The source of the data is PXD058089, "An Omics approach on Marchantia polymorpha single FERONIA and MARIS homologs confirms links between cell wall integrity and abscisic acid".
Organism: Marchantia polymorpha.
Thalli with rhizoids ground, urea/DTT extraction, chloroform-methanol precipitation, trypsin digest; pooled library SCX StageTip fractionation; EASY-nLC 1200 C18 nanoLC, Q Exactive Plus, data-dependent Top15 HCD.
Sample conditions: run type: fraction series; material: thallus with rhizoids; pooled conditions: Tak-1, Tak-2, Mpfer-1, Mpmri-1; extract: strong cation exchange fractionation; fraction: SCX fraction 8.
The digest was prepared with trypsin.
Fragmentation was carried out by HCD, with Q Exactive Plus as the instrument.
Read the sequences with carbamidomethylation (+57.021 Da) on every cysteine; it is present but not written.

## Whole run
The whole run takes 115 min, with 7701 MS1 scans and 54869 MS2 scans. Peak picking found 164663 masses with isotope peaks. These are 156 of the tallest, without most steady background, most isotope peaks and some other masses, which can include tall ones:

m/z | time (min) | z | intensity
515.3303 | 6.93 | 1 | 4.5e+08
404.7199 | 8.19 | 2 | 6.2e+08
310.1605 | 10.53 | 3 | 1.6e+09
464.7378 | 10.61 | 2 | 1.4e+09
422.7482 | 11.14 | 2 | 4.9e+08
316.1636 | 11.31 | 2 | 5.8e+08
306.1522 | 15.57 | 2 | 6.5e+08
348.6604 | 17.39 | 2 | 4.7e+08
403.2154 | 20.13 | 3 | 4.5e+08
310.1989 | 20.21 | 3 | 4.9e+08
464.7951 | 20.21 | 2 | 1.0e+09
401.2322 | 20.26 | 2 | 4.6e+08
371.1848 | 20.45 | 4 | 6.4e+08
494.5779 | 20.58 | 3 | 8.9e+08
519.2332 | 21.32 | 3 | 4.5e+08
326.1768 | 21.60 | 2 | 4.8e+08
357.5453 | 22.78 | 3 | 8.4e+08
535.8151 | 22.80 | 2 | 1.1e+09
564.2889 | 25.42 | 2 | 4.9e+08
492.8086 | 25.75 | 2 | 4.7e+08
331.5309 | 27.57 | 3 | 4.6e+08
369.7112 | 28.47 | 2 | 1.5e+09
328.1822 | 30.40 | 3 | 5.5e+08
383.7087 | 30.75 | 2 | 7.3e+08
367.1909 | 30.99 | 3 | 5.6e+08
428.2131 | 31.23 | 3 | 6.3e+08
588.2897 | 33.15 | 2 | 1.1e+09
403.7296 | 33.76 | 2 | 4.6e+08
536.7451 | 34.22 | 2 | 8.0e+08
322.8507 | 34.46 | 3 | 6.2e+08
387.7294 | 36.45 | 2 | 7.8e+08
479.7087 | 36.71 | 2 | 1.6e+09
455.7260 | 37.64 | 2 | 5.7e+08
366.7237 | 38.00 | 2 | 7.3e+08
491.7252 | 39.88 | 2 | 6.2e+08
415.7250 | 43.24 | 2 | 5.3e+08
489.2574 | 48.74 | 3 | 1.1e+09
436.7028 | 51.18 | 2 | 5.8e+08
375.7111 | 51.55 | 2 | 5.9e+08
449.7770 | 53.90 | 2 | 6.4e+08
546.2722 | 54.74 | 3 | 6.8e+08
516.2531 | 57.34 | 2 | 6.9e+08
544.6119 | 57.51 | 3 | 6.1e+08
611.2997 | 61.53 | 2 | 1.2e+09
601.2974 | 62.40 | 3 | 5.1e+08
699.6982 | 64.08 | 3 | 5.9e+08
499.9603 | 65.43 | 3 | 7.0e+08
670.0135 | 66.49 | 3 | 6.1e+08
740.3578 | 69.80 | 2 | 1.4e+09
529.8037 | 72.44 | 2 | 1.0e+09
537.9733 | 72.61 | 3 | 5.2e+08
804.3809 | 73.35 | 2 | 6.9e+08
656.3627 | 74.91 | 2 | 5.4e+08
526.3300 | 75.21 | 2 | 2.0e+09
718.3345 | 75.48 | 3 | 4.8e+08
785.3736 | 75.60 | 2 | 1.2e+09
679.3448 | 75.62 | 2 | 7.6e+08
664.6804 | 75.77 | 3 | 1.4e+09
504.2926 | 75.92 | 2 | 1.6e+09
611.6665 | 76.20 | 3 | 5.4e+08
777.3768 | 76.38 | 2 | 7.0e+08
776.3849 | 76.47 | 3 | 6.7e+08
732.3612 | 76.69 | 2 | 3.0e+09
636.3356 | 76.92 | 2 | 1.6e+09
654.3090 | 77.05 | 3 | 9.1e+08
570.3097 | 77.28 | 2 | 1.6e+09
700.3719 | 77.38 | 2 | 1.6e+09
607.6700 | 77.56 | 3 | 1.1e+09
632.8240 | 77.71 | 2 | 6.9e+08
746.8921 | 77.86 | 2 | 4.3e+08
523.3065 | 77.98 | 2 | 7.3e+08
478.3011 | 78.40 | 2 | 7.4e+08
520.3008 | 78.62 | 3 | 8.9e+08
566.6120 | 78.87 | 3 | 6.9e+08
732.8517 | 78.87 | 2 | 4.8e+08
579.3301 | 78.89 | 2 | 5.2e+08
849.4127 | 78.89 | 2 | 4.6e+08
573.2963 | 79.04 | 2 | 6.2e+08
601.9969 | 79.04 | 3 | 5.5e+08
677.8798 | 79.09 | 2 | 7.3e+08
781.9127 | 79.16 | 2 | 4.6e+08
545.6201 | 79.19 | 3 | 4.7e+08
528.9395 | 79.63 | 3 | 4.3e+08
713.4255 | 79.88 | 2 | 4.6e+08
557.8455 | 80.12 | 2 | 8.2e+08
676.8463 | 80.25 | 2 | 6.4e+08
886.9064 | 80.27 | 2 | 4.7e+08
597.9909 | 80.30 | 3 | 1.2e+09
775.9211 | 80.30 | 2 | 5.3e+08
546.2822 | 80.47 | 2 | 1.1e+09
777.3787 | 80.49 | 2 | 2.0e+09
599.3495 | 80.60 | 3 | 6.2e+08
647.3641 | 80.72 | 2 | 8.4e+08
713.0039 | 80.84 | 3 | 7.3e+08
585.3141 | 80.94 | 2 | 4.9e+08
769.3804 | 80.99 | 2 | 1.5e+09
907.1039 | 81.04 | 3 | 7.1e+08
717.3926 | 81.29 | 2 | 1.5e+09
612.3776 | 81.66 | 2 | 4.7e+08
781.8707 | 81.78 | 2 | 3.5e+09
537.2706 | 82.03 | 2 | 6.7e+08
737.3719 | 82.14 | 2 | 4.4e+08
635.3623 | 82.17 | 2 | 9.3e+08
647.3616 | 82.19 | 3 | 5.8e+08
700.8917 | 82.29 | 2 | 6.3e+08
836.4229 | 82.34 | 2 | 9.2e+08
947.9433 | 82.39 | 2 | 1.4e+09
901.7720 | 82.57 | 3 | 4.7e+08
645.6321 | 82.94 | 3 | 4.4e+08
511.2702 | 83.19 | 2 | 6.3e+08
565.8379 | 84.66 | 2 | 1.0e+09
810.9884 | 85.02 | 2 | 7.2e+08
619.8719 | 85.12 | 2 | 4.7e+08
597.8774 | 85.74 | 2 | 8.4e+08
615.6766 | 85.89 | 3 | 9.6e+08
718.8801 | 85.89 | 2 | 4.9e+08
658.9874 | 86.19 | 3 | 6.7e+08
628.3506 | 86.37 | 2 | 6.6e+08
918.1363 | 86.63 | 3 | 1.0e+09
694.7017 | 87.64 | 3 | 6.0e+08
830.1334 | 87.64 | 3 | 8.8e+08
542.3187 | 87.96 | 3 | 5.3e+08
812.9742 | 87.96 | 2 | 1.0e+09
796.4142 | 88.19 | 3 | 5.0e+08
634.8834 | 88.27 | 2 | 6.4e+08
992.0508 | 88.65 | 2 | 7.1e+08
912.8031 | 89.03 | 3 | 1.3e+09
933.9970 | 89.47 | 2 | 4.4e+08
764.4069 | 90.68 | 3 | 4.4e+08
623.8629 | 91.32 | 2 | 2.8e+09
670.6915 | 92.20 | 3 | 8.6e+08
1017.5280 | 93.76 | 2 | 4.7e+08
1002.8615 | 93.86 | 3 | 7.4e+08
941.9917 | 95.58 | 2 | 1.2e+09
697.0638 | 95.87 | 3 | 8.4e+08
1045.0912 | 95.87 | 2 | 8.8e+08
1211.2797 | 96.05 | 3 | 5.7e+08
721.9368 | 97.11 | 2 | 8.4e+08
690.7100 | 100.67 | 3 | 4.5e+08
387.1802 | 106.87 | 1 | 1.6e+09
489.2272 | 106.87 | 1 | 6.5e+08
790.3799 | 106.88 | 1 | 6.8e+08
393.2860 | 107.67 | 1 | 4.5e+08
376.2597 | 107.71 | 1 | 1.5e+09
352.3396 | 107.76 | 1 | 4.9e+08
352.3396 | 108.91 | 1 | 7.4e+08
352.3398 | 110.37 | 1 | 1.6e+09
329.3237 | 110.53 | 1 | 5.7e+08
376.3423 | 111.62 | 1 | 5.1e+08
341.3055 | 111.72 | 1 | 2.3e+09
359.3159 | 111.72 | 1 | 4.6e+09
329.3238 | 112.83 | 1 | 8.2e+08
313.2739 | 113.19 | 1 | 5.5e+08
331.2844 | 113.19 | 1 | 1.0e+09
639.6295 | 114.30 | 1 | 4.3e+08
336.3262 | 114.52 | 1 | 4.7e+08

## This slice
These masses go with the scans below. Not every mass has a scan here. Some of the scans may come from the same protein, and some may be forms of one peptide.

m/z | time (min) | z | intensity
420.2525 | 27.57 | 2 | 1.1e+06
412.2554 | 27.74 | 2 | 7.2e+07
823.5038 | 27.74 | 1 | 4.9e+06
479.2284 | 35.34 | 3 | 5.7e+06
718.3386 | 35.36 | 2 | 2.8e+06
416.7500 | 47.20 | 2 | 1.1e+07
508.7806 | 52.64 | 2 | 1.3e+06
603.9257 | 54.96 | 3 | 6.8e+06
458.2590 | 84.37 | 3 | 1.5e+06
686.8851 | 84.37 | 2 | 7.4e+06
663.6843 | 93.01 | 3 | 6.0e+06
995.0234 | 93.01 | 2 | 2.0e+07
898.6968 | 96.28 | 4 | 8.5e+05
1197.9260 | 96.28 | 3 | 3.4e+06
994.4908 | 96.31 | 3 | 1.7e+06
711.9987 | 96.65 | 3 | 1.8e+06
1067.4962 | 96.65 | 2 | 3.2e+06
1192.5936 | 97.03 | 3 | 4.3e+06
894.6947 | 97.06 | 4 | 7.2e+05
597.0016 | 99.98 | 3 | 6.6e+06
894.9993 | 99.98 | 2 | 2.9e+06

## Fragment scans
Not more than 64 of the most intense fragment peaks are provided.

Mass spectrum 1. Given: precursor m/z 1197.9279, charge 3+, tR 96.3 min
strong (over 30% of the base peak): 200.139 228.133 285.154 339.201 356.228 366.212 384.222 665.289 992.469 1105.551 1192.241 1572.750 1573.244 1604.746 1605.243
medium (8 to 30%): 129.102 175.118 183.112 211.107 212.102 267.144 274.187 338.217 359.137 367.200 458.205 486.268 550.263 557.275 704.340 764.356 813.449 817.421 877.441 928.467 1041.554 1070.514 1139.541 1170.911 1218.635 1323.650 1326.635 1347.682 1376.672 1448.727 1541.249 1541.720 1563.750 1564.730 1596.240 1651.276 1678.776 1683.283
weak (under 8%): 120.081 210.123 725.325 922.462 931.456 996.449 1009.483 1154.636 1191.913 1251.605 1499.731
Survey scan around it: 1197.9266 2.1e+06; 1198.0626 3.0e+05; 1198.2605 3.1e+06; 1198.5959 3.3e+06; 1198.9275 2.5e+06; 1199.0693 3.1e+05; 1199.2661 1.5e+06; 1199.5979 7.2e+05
Likeliest peptide: QVGVPNM[Oxidation]VVFLNKEDQVDDTELLDLVDM[Oxidation]EVR
Confidence in the match: almost certain, 99%
Peak identities:
120.081 imm F
175.118 y1
200.139 a2
210.123 b2-18
211.107 b2-17
212.102 internal PN
228.133 b2
267.144 b3-18
274.187 y2
285.154 b3
356.228 a4
359.137 internal PNM[Oxidation]
366.212 b4-18
367.200 b4-17
384.222 b4
458.205 internal VPNM[Oxidation]
486.268 y4-64
550.263 y4
557.275 internal PNM[Oxidation]VV
665.289 y5
704.340 internal PNM[Oxidation]VVF
725.325 b7-17
764.356 y6
877.441 y7
928.467 y8-64
992.469 y8
1041.554 y9-64
1105.551 y9
1139.541 y19(2+)
1154.636 y10-64
1191.913 parent-18(3+)
1192.241 parent-17(3+)
1218.635 y10
1326.635 y22(2+)
1347.682 y11
1448.727 y12
1563.750 y13
1596.240 y27-17(2+)
1651.276 b29-17(2+)
1678.776 y14

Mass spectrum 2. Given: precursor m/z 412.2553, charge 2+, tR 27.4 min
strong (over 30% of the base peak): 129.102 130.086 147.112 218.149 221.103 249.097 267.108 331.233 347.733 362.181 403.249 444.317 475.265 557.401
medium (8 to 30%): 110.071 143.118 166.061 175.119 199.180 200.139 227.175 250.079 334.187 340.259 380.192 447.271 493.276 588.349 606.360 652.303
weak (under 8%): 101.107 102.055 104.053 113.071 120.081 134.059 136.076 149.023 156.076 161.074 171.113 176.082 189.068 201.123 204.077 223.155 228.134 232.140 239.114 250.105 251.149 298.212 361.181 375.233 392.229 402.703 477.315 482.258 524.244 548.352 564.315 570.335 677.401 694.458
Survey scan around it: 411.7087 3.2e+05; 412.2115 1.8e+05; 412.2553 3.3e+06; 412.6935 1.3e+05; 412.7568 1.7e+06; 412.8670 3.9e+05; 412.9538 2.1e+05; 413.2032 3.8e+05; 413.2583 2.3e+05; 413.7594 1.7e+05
Likeliest peptide: EHILLAK
Confidence in the match: almost certain, 99%
Peak identities:
101.107 imm K
102.055 a1
110.071 imm H
129.102 y1-18
130.086 y1-17
147.112 y1
199.180 internal IL-28
200.139 y2-18
201.123 y2-17
218.149 y2
223.155 internal HI-28
227.175 internal IL
239.114 a2
249.097 b2-18
251.149 internal HI
267.108 b2
298.212 internal LLA
331.233 y3
340.259 internal ILL
347.733 y6(2+)
362.181 b3-18
380.192 b3
403.249 parent-18(2+)
444.317 y4
475.265 b4-18
477.315 internal HILL
493.276 b4
557.401 y5
588.349 b5-18
606.360 b5
677.401 b6
694.458 y6

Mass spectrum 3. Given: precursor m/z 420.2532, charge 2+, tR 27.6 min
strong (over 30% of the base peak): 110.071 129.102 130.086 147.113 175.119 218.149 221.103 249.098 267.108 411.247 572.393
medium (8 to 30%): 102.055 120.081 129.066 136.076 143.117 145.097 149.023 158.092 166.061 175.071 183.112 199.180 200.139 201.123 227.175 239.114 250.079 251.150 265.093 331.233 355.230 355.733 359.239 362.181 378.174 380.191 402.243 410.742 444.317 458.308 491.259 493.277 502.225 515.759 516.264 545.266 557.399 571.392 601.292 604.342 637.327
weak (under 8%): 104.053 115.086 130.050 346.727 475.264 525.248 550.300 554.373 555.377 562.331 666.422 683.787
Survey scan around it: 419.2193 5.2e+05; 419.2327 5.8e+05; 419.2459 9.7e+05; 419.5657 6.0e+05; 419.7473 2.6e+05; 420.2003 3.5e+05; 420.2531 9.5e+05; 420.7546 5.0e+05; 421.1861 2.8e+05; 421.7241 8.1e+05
Likeliest peptide: unidentified

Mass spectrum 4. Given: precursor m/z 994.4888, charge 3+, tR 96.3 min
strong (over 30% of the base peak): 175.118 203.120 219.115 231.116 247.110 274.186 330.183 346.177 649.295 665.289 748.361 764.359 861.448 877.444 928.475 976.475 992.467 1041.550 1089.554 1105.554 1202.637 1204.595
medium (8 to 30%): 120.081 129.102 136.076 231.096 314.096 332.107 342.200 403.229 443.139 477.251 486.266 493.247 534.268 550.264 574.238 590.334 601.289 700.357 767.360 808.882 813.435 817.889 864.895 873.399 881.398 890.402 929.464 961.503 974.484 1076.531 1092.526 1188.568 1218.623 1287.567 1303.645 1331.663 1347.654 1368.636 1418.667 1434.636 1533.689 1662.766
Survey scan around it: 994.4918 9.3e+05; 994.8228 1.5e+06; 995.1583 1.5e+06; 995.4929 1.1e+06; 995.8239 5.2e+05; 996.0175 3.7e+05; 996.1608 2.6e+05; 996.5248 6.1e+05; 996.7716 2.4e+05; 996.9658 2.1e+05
Relative to scan 1, the neutral mass is about 610.32 Da lighter. The two peak together, so the shorter may have broken off the longer in the ion source. The peaks in common include that scan's y2, y4, y5, y6, y7, y8, y9 and y10.
Likeliest peptide: MVVFLNKEDQVDDTELLDLVDM[Oxidation]EVR
Confidence in the match: highly likely, 95%
Also possible: M[Oxidation]VVFLNKEDQVDDTELLDLVDMEVR, less likely, 5%
These differ only in where the modification sits.
Peak identities (first sequence):
120.081 imm F
175.118 y1
203.120 a2
231.096 internal TE
231.116 b2
274.186 y2
314.096 internal DDT-18
330.183 b3
332.107 internal DDT
342.200 internal LLD
403.229 y3
477.251 b4
486.266 y4-64
550.264 y4
590.334 b5
601.289 y5-64
665.289 y5
700.357 y6-64
764.359 y6
767.360 b13(2+)
808.882 b14-18(2+)
817.889 b14(2+)
873.399 b15-18(2+)
877.444 y7
928.475 y8-64
961.503 b8
992.467 y8
1041.550 y9-64
1076.531 b9
1105.554 y9
1204.595 b10
1218.623 y10

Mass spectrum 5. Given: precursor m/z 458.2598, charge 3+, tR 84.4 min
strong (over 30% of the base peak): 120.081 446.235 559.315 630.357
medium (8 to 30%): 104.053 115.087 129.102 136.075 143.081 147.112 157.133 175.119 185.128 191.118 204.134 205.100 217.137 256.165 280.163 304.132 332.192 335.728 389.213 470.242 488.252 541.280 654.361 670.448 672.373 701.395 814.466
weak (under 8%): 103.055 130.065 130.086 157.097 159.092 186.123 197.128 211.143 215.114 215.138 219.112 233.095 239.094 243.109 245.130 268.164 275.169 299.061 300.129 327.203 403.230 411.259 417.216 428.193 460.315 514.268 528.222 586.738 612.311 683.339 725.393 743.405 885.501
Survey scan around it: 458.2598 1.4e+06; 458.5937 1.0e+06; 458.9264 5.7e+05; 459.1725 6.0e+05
Likeliest peptide: AALTMALAAIGGGAGK
Confidence in the match: almost certain, 99%
Peak identities:
104.053 imm M
115.087 a2
129.102 y1-18
130.086 y1-17
143.081 b2
147.112 y1
157.133 internal AL-28
185.128 internal AL
186.123 y2-18
197.128 internal LT-18
204.134 y2
205.100 internal TM-28
215.138 internal LT
233.095 internal TM
243.109 internal GGGA
256.165 b3
275.169 y3
280.163 y7(2+)
304.132 internal TMA
327.203 internal ALAA
332.192 y4
389.213 y5
417.216 internal ALTM
446.235 y6
470.242 b5-18
488.252 b5
541.280 b6-18
559.315 y7
630.357 y8
654.361 b7-18
672.373 b7
701.395 y9
725.393 b8-18
743.405 b8
814.466 y10

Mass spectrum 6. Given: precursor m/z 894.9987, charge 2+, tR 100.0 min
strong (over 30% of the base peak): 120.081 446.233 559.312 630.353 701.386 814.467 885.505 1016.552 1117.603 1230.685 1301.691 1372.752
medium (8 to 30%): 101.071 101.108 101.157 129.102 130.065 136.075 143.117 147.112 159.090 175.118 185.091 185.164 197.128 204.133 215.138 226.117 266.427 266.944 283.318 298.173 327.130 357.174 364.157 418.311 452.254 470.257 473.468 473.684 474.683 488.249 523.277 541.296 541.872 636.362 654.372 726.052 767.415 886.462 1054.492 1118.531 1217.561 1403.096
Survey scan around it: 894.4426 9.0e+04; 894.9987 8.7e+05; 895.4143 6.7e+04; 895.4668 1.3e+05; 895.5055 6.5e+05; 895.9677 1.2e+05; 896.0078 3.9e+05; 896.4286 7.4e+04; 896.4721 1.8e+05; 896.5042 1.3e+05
Relative to scan 5, this peptide measures about 416.23 Da heavier. Recurring here: that scan's y1, y2, y6, y8, y9 and y10. Shifted by that mass: scan 5's b2 to 559.312 (b6 here).
Likeliest peptide: TTLTAALTMALAAIGGGAGK
Confidence in the match: almost certain, 99%
Peak identities:
101.108 imm K
129.102 y1-18
147.112 y1
185.091 b2-18
197.128 internal TL-18
204.133 y2
215.138 internal TL
298.173 b3-18
446.233 y6
470.257 b5-18
541.296 b6-18
559.312 b6
630.353 y8
654.372 b7-18
701.386 y9
814.467 y10
885.505 y11
886.462 b9-18
1016.552 y12
1117.603 y13
1230.685 b13
1301.691 y15
1372.752 y16

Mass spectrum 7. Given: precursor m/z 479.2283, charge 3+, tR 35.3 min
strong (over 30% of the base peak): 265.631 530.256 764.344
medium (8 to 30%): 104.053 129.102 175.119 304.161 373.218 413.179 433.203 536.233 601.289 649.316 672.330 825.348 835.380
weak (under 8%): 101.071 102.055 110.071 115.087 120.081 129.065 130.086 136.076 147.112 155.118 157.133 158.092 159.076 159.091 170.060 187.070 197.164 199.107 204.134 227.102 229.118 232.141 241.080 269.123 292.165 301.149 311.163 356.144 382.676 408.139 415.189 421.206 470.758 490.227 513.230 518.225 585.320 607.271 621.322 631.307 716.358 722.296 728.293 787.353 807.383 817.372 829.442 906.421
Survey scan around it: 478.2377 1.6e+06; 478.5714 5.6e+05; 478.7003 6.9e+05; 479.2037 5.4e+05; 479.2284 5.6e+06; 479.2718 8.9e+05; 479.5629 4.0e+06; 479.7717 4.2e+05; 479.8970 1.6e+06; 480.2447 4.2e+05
Likeliest peptide: KYEDIDAAPEER
Confidence in the match: almost certain, 99%
Peak identities:
102.055 imm E
136.076 imm Y
158.092 y1-17
159.076 internal DA-28
175.119 y1
187.070 internal DA
199.107 internal PE-28
227.102 internal PE
229.118 internal DI
265.631 y4(2+)
292.165 b2
301.149 y5(2+)
304.161 y2
356.144 internal PEE
382.676 b6(2+)
408.139 internal YED
415.189 y3-18
421.206 b3
433.203 y3
513.230 y4-17
518.225 b4-18
530.256 y4
536.233 b4
601.289 y5
621.322 a5
631.307 b5-18
649.316 b5
672.330 y6
764.344 b6
787.353 y7
807.383 a7
817.372 b7-18
835.380 b7
906.421 b8
Probable second peptide in the scan: KLDLDPTR (2+), giving y3 373.218, b5 585.320, y6 716.358, y7 829.442

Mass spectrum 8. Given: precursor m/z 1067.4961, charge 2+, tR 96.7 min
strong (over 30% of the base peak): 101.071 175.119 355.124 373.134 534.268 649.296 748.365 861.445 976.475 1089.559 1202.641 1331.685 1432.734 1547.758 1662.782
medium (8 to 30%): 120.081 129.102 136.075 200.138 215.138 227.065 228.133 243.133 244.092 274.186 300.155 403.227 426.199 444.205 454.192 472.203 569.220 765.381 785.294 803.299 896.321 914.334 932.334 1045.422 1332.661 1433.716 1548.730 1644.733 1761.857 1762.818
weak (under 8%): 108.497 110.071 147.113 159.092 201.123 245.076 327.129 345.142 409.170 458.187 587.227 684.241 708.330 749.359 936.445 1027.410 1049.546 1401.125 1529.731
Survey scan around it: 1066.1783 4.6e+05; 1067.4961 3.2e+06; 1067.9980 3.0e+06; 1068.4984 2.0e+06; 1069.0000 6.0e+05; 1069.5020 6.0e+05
Compared with scan 4, the neutral mass is about 847.47 Da lighter. The peaks in common include scan 4's y1, y2 and y3.
Likeliest peptide: EDQVDDTELLDLVDMEVR
Confidence in the match: almost certain, 99%
Peak identities:
101.071 imm Q
175.119 y1
200.138 internal QV-28
215.138 internal EL-28
227.065 b2-18
228.133 internal QV
243.133 internal EL
244.092 internal DQ
245.076 b2
274.186 y2
345.142 a3
355.124 b3-18
373.134 b3
403.227 y3
444.205 a4
454.192 b4-18
458.187 internal DQVD
472.203 b4
534.268 y4
569.220 b5-18
587.227 b5
649.296 y5
684.241 b6-18
748.365 y6
765.381 y13-18(2+)
785.294 b7-18
803.299 b7
861.445 y7
914.334 b8-18
932.334 b8
936.445 y16-18(2+)
976.475 y8
1027.410 b9-18
1045.422 b9
1089.559 y9
1202.641 y10
1331.685 y11
1432.734 y12
1529.731 y13-18
1547.758 y13
1662.782 y14
1761.857 y15

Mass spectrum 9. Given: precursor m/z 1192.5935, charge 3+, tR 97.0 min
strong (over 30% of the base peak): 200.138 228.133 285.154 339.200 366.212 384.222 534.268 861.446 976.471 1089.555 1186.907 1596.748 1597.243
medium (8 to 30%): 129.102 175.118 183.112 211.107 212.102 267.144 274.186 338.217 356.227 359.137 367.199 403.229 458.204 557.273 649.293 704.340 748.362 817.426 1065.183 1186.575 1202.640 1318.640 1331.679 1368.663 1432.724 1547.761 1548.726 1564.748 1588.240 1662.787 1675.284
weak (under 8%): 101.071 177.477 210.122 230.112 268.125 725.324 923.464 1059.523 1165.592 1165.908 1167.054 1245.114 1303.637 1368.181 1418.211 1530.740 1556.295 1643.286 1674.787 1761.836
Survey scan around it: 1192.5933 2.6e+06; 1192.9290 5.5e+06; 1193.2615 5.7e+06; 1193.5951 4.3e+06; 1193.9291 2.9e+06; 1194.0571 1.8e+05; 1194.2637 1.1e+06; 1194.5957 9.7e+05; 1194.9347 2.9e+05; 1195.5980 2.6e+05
Compared with scan 1, this peptide measures about 16.00 Da lighter. Recurring here: that scan's b2, b3, b4, y1 and y2. Shifted by that mass: that scan's y4 to 534.268, y5 to 649.293, y6 to 748.362, y7 to 861.446, y8 to 976.471.
Likeliest peptide: QVGVPNM[Oxidation]VVFLNKEDQVDDTELLDLVDMEVR
Confidence in the match: almost certain, 99%
Peak identities:
101.071 a1
175.118 y1
200.138 a2
210.122 b2-18
211.107 b2-17
212.102 internal PN
228.133 b2
267.144 b3-18
268.125 b3-17
274.186 y2
285.154 b3
356.227 a4
359.137 internal PNM[Oxidation]
366.212 b4-18
367.199 b4-17
384.222 b4
403.229 y3
458.204 internal VPNM[Oxidation]
534.268 y4
557.273 internal PNM[Oxidation]VV
649.293 y5
704.340 internal PNM[Oxidation]VVF
725.324 b7-17
748.362 y6
861.446 y7
923.464 b9-17
976.471 y8
1089.555 y9
1186.575 parent-18(3+)
1186.907 parent-17(3+)
1202.640 y10
1245.114 y21(2+)
1318.640 y22(2+)
1331.679 y11
1368.181 y23(2+)
1432.724 y12
1530.740 y13-17
1547.761 y13
1588.240 y27-17(2+)
1643.286 b29-17(2+)
1662.787 y14
1761.836 y15

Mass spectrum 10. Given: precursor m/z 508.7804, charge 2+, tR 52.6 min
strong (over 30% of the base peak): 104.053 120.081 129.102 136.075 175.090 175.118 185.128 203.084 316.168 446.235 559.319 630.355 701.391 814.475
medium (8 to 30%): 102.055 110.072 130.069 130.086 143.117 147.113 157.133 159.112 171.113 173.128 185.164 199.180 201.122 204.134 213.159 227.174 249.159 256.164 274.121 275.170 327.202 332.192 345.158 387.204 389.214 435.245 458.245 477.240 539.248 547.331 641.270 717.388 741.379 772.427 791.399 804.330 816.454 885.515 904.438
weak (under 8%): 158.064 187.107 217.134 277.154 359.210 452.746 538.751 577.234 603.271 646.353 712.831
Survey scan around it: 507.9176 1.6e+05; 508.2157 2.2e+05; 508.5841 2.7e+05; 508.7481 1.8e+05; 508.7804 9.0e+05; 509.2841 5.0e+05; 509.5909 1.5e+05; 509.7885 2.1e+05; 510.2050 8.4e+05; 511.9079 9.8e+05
Relative to scan 5, this peptide measures about 356.21 Da lighter. The peaks in common include scan 5's y3, y4, y5, y6, y7, y8, y9 and y10. Shifted by that mass: that scan's b7 to 316.168 (b3 here).
Likeliest peptide: MALAAIGGGAGK
Confidence in the match: almost certain, 99%
Peak identities:
104.053 imm M
129.102 y1-18
130.086 y1-17
143.117 internal IG-28
147.113 y1
157.133 internal AL-28
171.113 internal IG
175.090 a2
185.128 internal AL
187.107 y2-17
203.084 b2
204.134 y2
256.164 internal ALA
275.170 y3
316.168 b3
327.202 internal ALAA
332.192 y4
359.210 a4
387.204 b4
389.214 y5
446.235 y6
458.245 b5
559.319 y7
630.355 y8
701.391 y9
814.475 y10
885.515 y11

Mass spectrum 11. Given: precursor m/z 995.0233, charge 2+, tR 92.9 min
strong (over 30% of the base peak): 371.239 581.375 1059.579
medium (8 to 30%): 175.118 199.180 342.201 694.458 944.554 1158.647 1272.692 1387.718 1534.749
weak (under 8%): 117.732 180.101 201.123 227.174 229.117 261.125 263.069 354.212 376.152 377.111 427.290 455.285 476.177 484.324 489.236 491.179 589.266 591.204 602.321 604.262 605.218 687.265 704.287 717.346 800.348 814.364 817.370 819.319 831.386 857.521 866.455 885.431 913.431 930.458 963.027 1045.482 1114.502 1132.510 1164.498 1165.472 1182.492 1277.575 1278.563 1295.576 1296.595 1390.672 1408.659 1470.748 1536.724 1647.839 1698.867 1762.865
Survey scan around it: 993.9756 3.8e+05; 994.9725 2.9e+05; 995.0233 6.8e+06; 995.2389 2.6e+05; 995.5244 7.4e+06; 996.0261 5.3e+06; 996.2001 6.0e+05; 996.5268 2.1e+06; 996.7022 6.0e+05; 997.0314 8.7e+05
Likeliest peptide: ILDLM[Oxidation]DNVDSYIPIPVR
Confidence in the match: almost certain, 99%
Peak identities:
175.118 y1
199.180 a2
201.123 internal LD-28
227.174 b2
229.117 internal LD
261.125 internal LM[Oxidation]
263.069 internal M[Oxidation]D
342.201 b3
354.212 y3-17
371.239 y3
376.152 internal DLM[Oxidation]
377.111 internal M[Oxidation]DN
427.290 a4
455.285 b4
476.177 internal M[Oxidation]DNV
484.324 y4
489.236 internal LDLM[Oxidation]
491.179 internal DLM[Oxidation]D
581.375 y5
602.321 b5
694.458 y6
717.346 b6
814.364 b7-17
831.386 b7
857.521 y7
866.455 b8-64
913.431 b8-17
930.458 b8
944.554 y8
1045.482 b9
1059.579 y9
1114.502 b10-18
1132.510 b10
1158.647 y10
1272.692 y11
1277.575 b11-18
1295.576 b11
1387.718 y12
1408.659 b12
1470.748 y13-64
1534.749 y13
1647.839 y14
1698.867 y15-64
1762.865 y15

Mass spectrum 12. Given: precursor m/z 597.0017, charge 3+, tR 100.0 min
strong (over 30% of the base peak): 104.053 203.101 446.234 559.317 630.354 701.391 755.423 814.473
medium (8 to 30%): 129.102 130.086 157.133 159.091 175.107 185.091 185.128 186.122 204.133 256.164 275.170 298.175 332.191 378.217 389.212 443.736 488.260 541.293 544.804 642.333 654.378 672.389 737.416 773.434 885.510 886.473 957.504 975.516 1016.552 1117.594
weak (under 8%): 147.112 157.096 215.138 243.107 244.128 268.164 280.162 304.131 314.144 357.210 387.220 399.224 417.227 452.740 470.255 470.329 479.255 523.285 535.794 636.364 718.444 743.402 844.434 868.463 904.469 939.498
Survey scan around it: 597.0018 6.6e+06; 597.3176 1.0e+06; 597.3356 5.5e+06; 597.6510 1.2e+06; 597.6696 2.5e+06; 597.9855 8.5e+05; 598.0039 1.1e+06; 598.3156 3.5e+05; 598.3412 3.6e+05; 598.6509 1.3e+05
Same neutral mass as scan 6, at another charge and at about the same time. The peaks in common include that scan's y2, y6, y8, y9, y10, y11, y12 and y13.
Likeliest peptide: TTLTAALTMALAAIGGGAGK
Confidence in the match: almost certain, 99%
Peak identities:
104.053 imm M
129.102 y1-18
130.086 y1-17
147.112 y1
157.133 internal AL-28
175.107 a2
185.091 b2-18
185.128 internal AL
186.122 y2-18
203.101 b2
204.133 y2
215.138 internal TL
243.107 internal GGGA
244.128 internal TAA
256.164 internal AAL
275.170 y3
280.162 y7(2+)
298.175 b3-18
304.131 internal TMA
332.191 y4
357.210 internal LTAA
387.220 internal TLTA
389.212 y5
399.224 b4-18
446.234 y6
470.255 b5-18
541.293 b6-18
559.317 y7
630.354 y8
654.378 b7-18
672.389 b7
701.391 y9
755.423 b8-18
773.434 b8
814.473 y10
885.510 y11
886.473 b9-18
904.469 b9
957.504 b10-18
975.516 b10
1016.552 y12
1117.594 y13

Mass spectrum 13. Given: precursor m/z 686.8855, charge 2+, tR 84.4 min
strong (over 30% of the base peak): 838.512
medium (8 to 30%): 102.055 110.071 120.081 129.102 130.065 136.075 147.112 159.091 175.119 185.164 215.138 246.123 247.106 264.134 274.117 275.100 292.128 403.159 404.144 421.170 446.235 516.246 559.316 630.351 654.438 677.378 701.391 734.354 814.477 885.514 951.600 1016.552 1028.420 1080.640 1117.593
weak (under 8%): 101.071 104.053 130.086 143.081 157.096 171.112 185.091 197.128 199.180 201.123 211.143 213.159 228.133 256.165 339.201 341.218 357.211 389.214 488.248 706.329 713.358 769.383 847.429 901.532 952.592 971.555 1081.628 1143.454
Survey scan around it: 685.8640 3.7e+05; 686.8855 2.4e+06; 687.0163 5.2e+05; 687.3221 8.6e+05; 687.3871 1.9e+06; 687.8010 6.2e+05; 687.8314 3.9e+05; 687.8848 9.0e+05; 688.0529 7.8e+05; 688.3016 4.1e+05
The same neutral mass as scan 5, in a different charge state and at about the same time. The peaks in common include that scan's b5, y1, y5, y6, y7, y8, y9 and y10.
Likeliest peptide: AALTMALAAIGGGAGK
Confidence in the match: almost certain, 99%
Peak identities:
104.053 imm M
129.102 y1-18
130.086 y1-17
143.081 b2
147.112 y1
228.133 internal IGG
256.165 b3
339.201 b4-18
357.211 b4
389.214 y5
446.235 y6
488.248 b5
559.316 y7
630.351 y8
701.391 y9
814.477 y10
885.514 y11
1016.552 y12
1117.593 y13

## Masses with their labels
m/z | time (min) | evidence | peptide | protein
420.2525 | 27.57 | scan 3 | unlabelled | -
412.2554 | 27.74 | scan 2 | EHILLAK | Elongation factor Tu (A0A176VVX8)
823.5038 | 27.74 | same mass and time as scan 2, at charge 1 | EHILLAK | Elongation factor Tu (A0A176VVX8)
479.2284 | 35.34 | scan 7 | KYEDIDAAPEER | Elongation factor Tu (A0A176VVX8)
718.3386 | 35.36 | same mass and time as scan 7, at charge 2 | KYEDIDAAPEER | Elongation factor Tu (A0A176VVX8)
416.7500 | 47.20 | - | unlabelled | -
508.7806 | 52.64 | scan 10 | MALAAIGGGAGK | Elongation factor Tu (A0A176VVX8)
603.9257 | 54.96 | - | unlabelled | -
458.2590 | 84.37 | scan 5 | AALTMALAAIGGGAGK | Elongation factor Tu (A0A176VVX8)
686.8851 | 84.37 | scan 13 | AALTMALAAIGGGAGK | Elongation factor Tu (A0A176VVX8)
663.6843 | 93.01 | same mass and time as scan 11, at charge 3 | ILDLM[Oxidation]DNVDSYIPIPVR | Elongation factor Tu (A0A176VVX8)
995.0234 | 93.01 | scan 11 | ILDLM[Oxidation]DNVDSYIPIPVR | Elongation factor Tu (A0A176VVX8)
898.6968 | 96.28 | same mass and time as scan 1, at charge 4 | QVGVPNM[Oxidation]VVFLNKEDQVDDTELLDLVDM[Oxidation]EVR | Elongation factor Tu (A0A176VVX8)
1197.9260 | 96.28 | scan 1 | QVGVPNM[Oxidation]VVFLNKEDQVDDTELLDLVDM[Oxidation]EVR | Elongation factor Tu (A0A176VVX8)
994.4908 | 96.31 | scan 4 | MVVFLNKEDQVDDTELLDLVDM[Oxidation]EVR (site uncertain) | Elongation factor Tu (A0A176VVX8)
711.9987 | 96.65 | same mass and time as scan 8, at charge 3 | EDQVDDTELLDLVDMEVR | Elongation factor Tu (A0A176VVX8)
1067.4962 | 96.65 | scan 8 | EDQVDDTELLDLVDMEVR | Elongation factor Tu (A0A176VVX8)
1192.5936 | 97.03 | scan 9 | QVGVPNM[Oxidation]VVFLNKEDQVDDTELLDLVDMEVR | Elongation factor Tu (A0A176VVX8)
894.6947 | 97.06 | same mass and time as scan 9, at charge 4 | QVGVPNM[Oxidation]VVFLNKEDQVDDTELLDLVDMEVR | Elongation factor Tu (A0A176VVX8)
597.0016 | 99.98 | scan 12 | TTLTAALTMALAAIGGGAGK | Elongation factor Tu (A0A176VVX8)
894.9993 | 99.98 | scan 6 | TTLTAALTMALAAIGGGAGK | Elongation factor Tu (A0A176VVX8)

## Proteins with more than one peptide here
- Scans 1, 2, 4, 5, 6, 7, 8, 9, 10, 11, 12 and 13: 9 peptides of Elongation factor Tu (AXG93_1052s1180, A0A176VVX8). These scans cover residues 138-169, 230-267 and 311-327 of its 521 residues.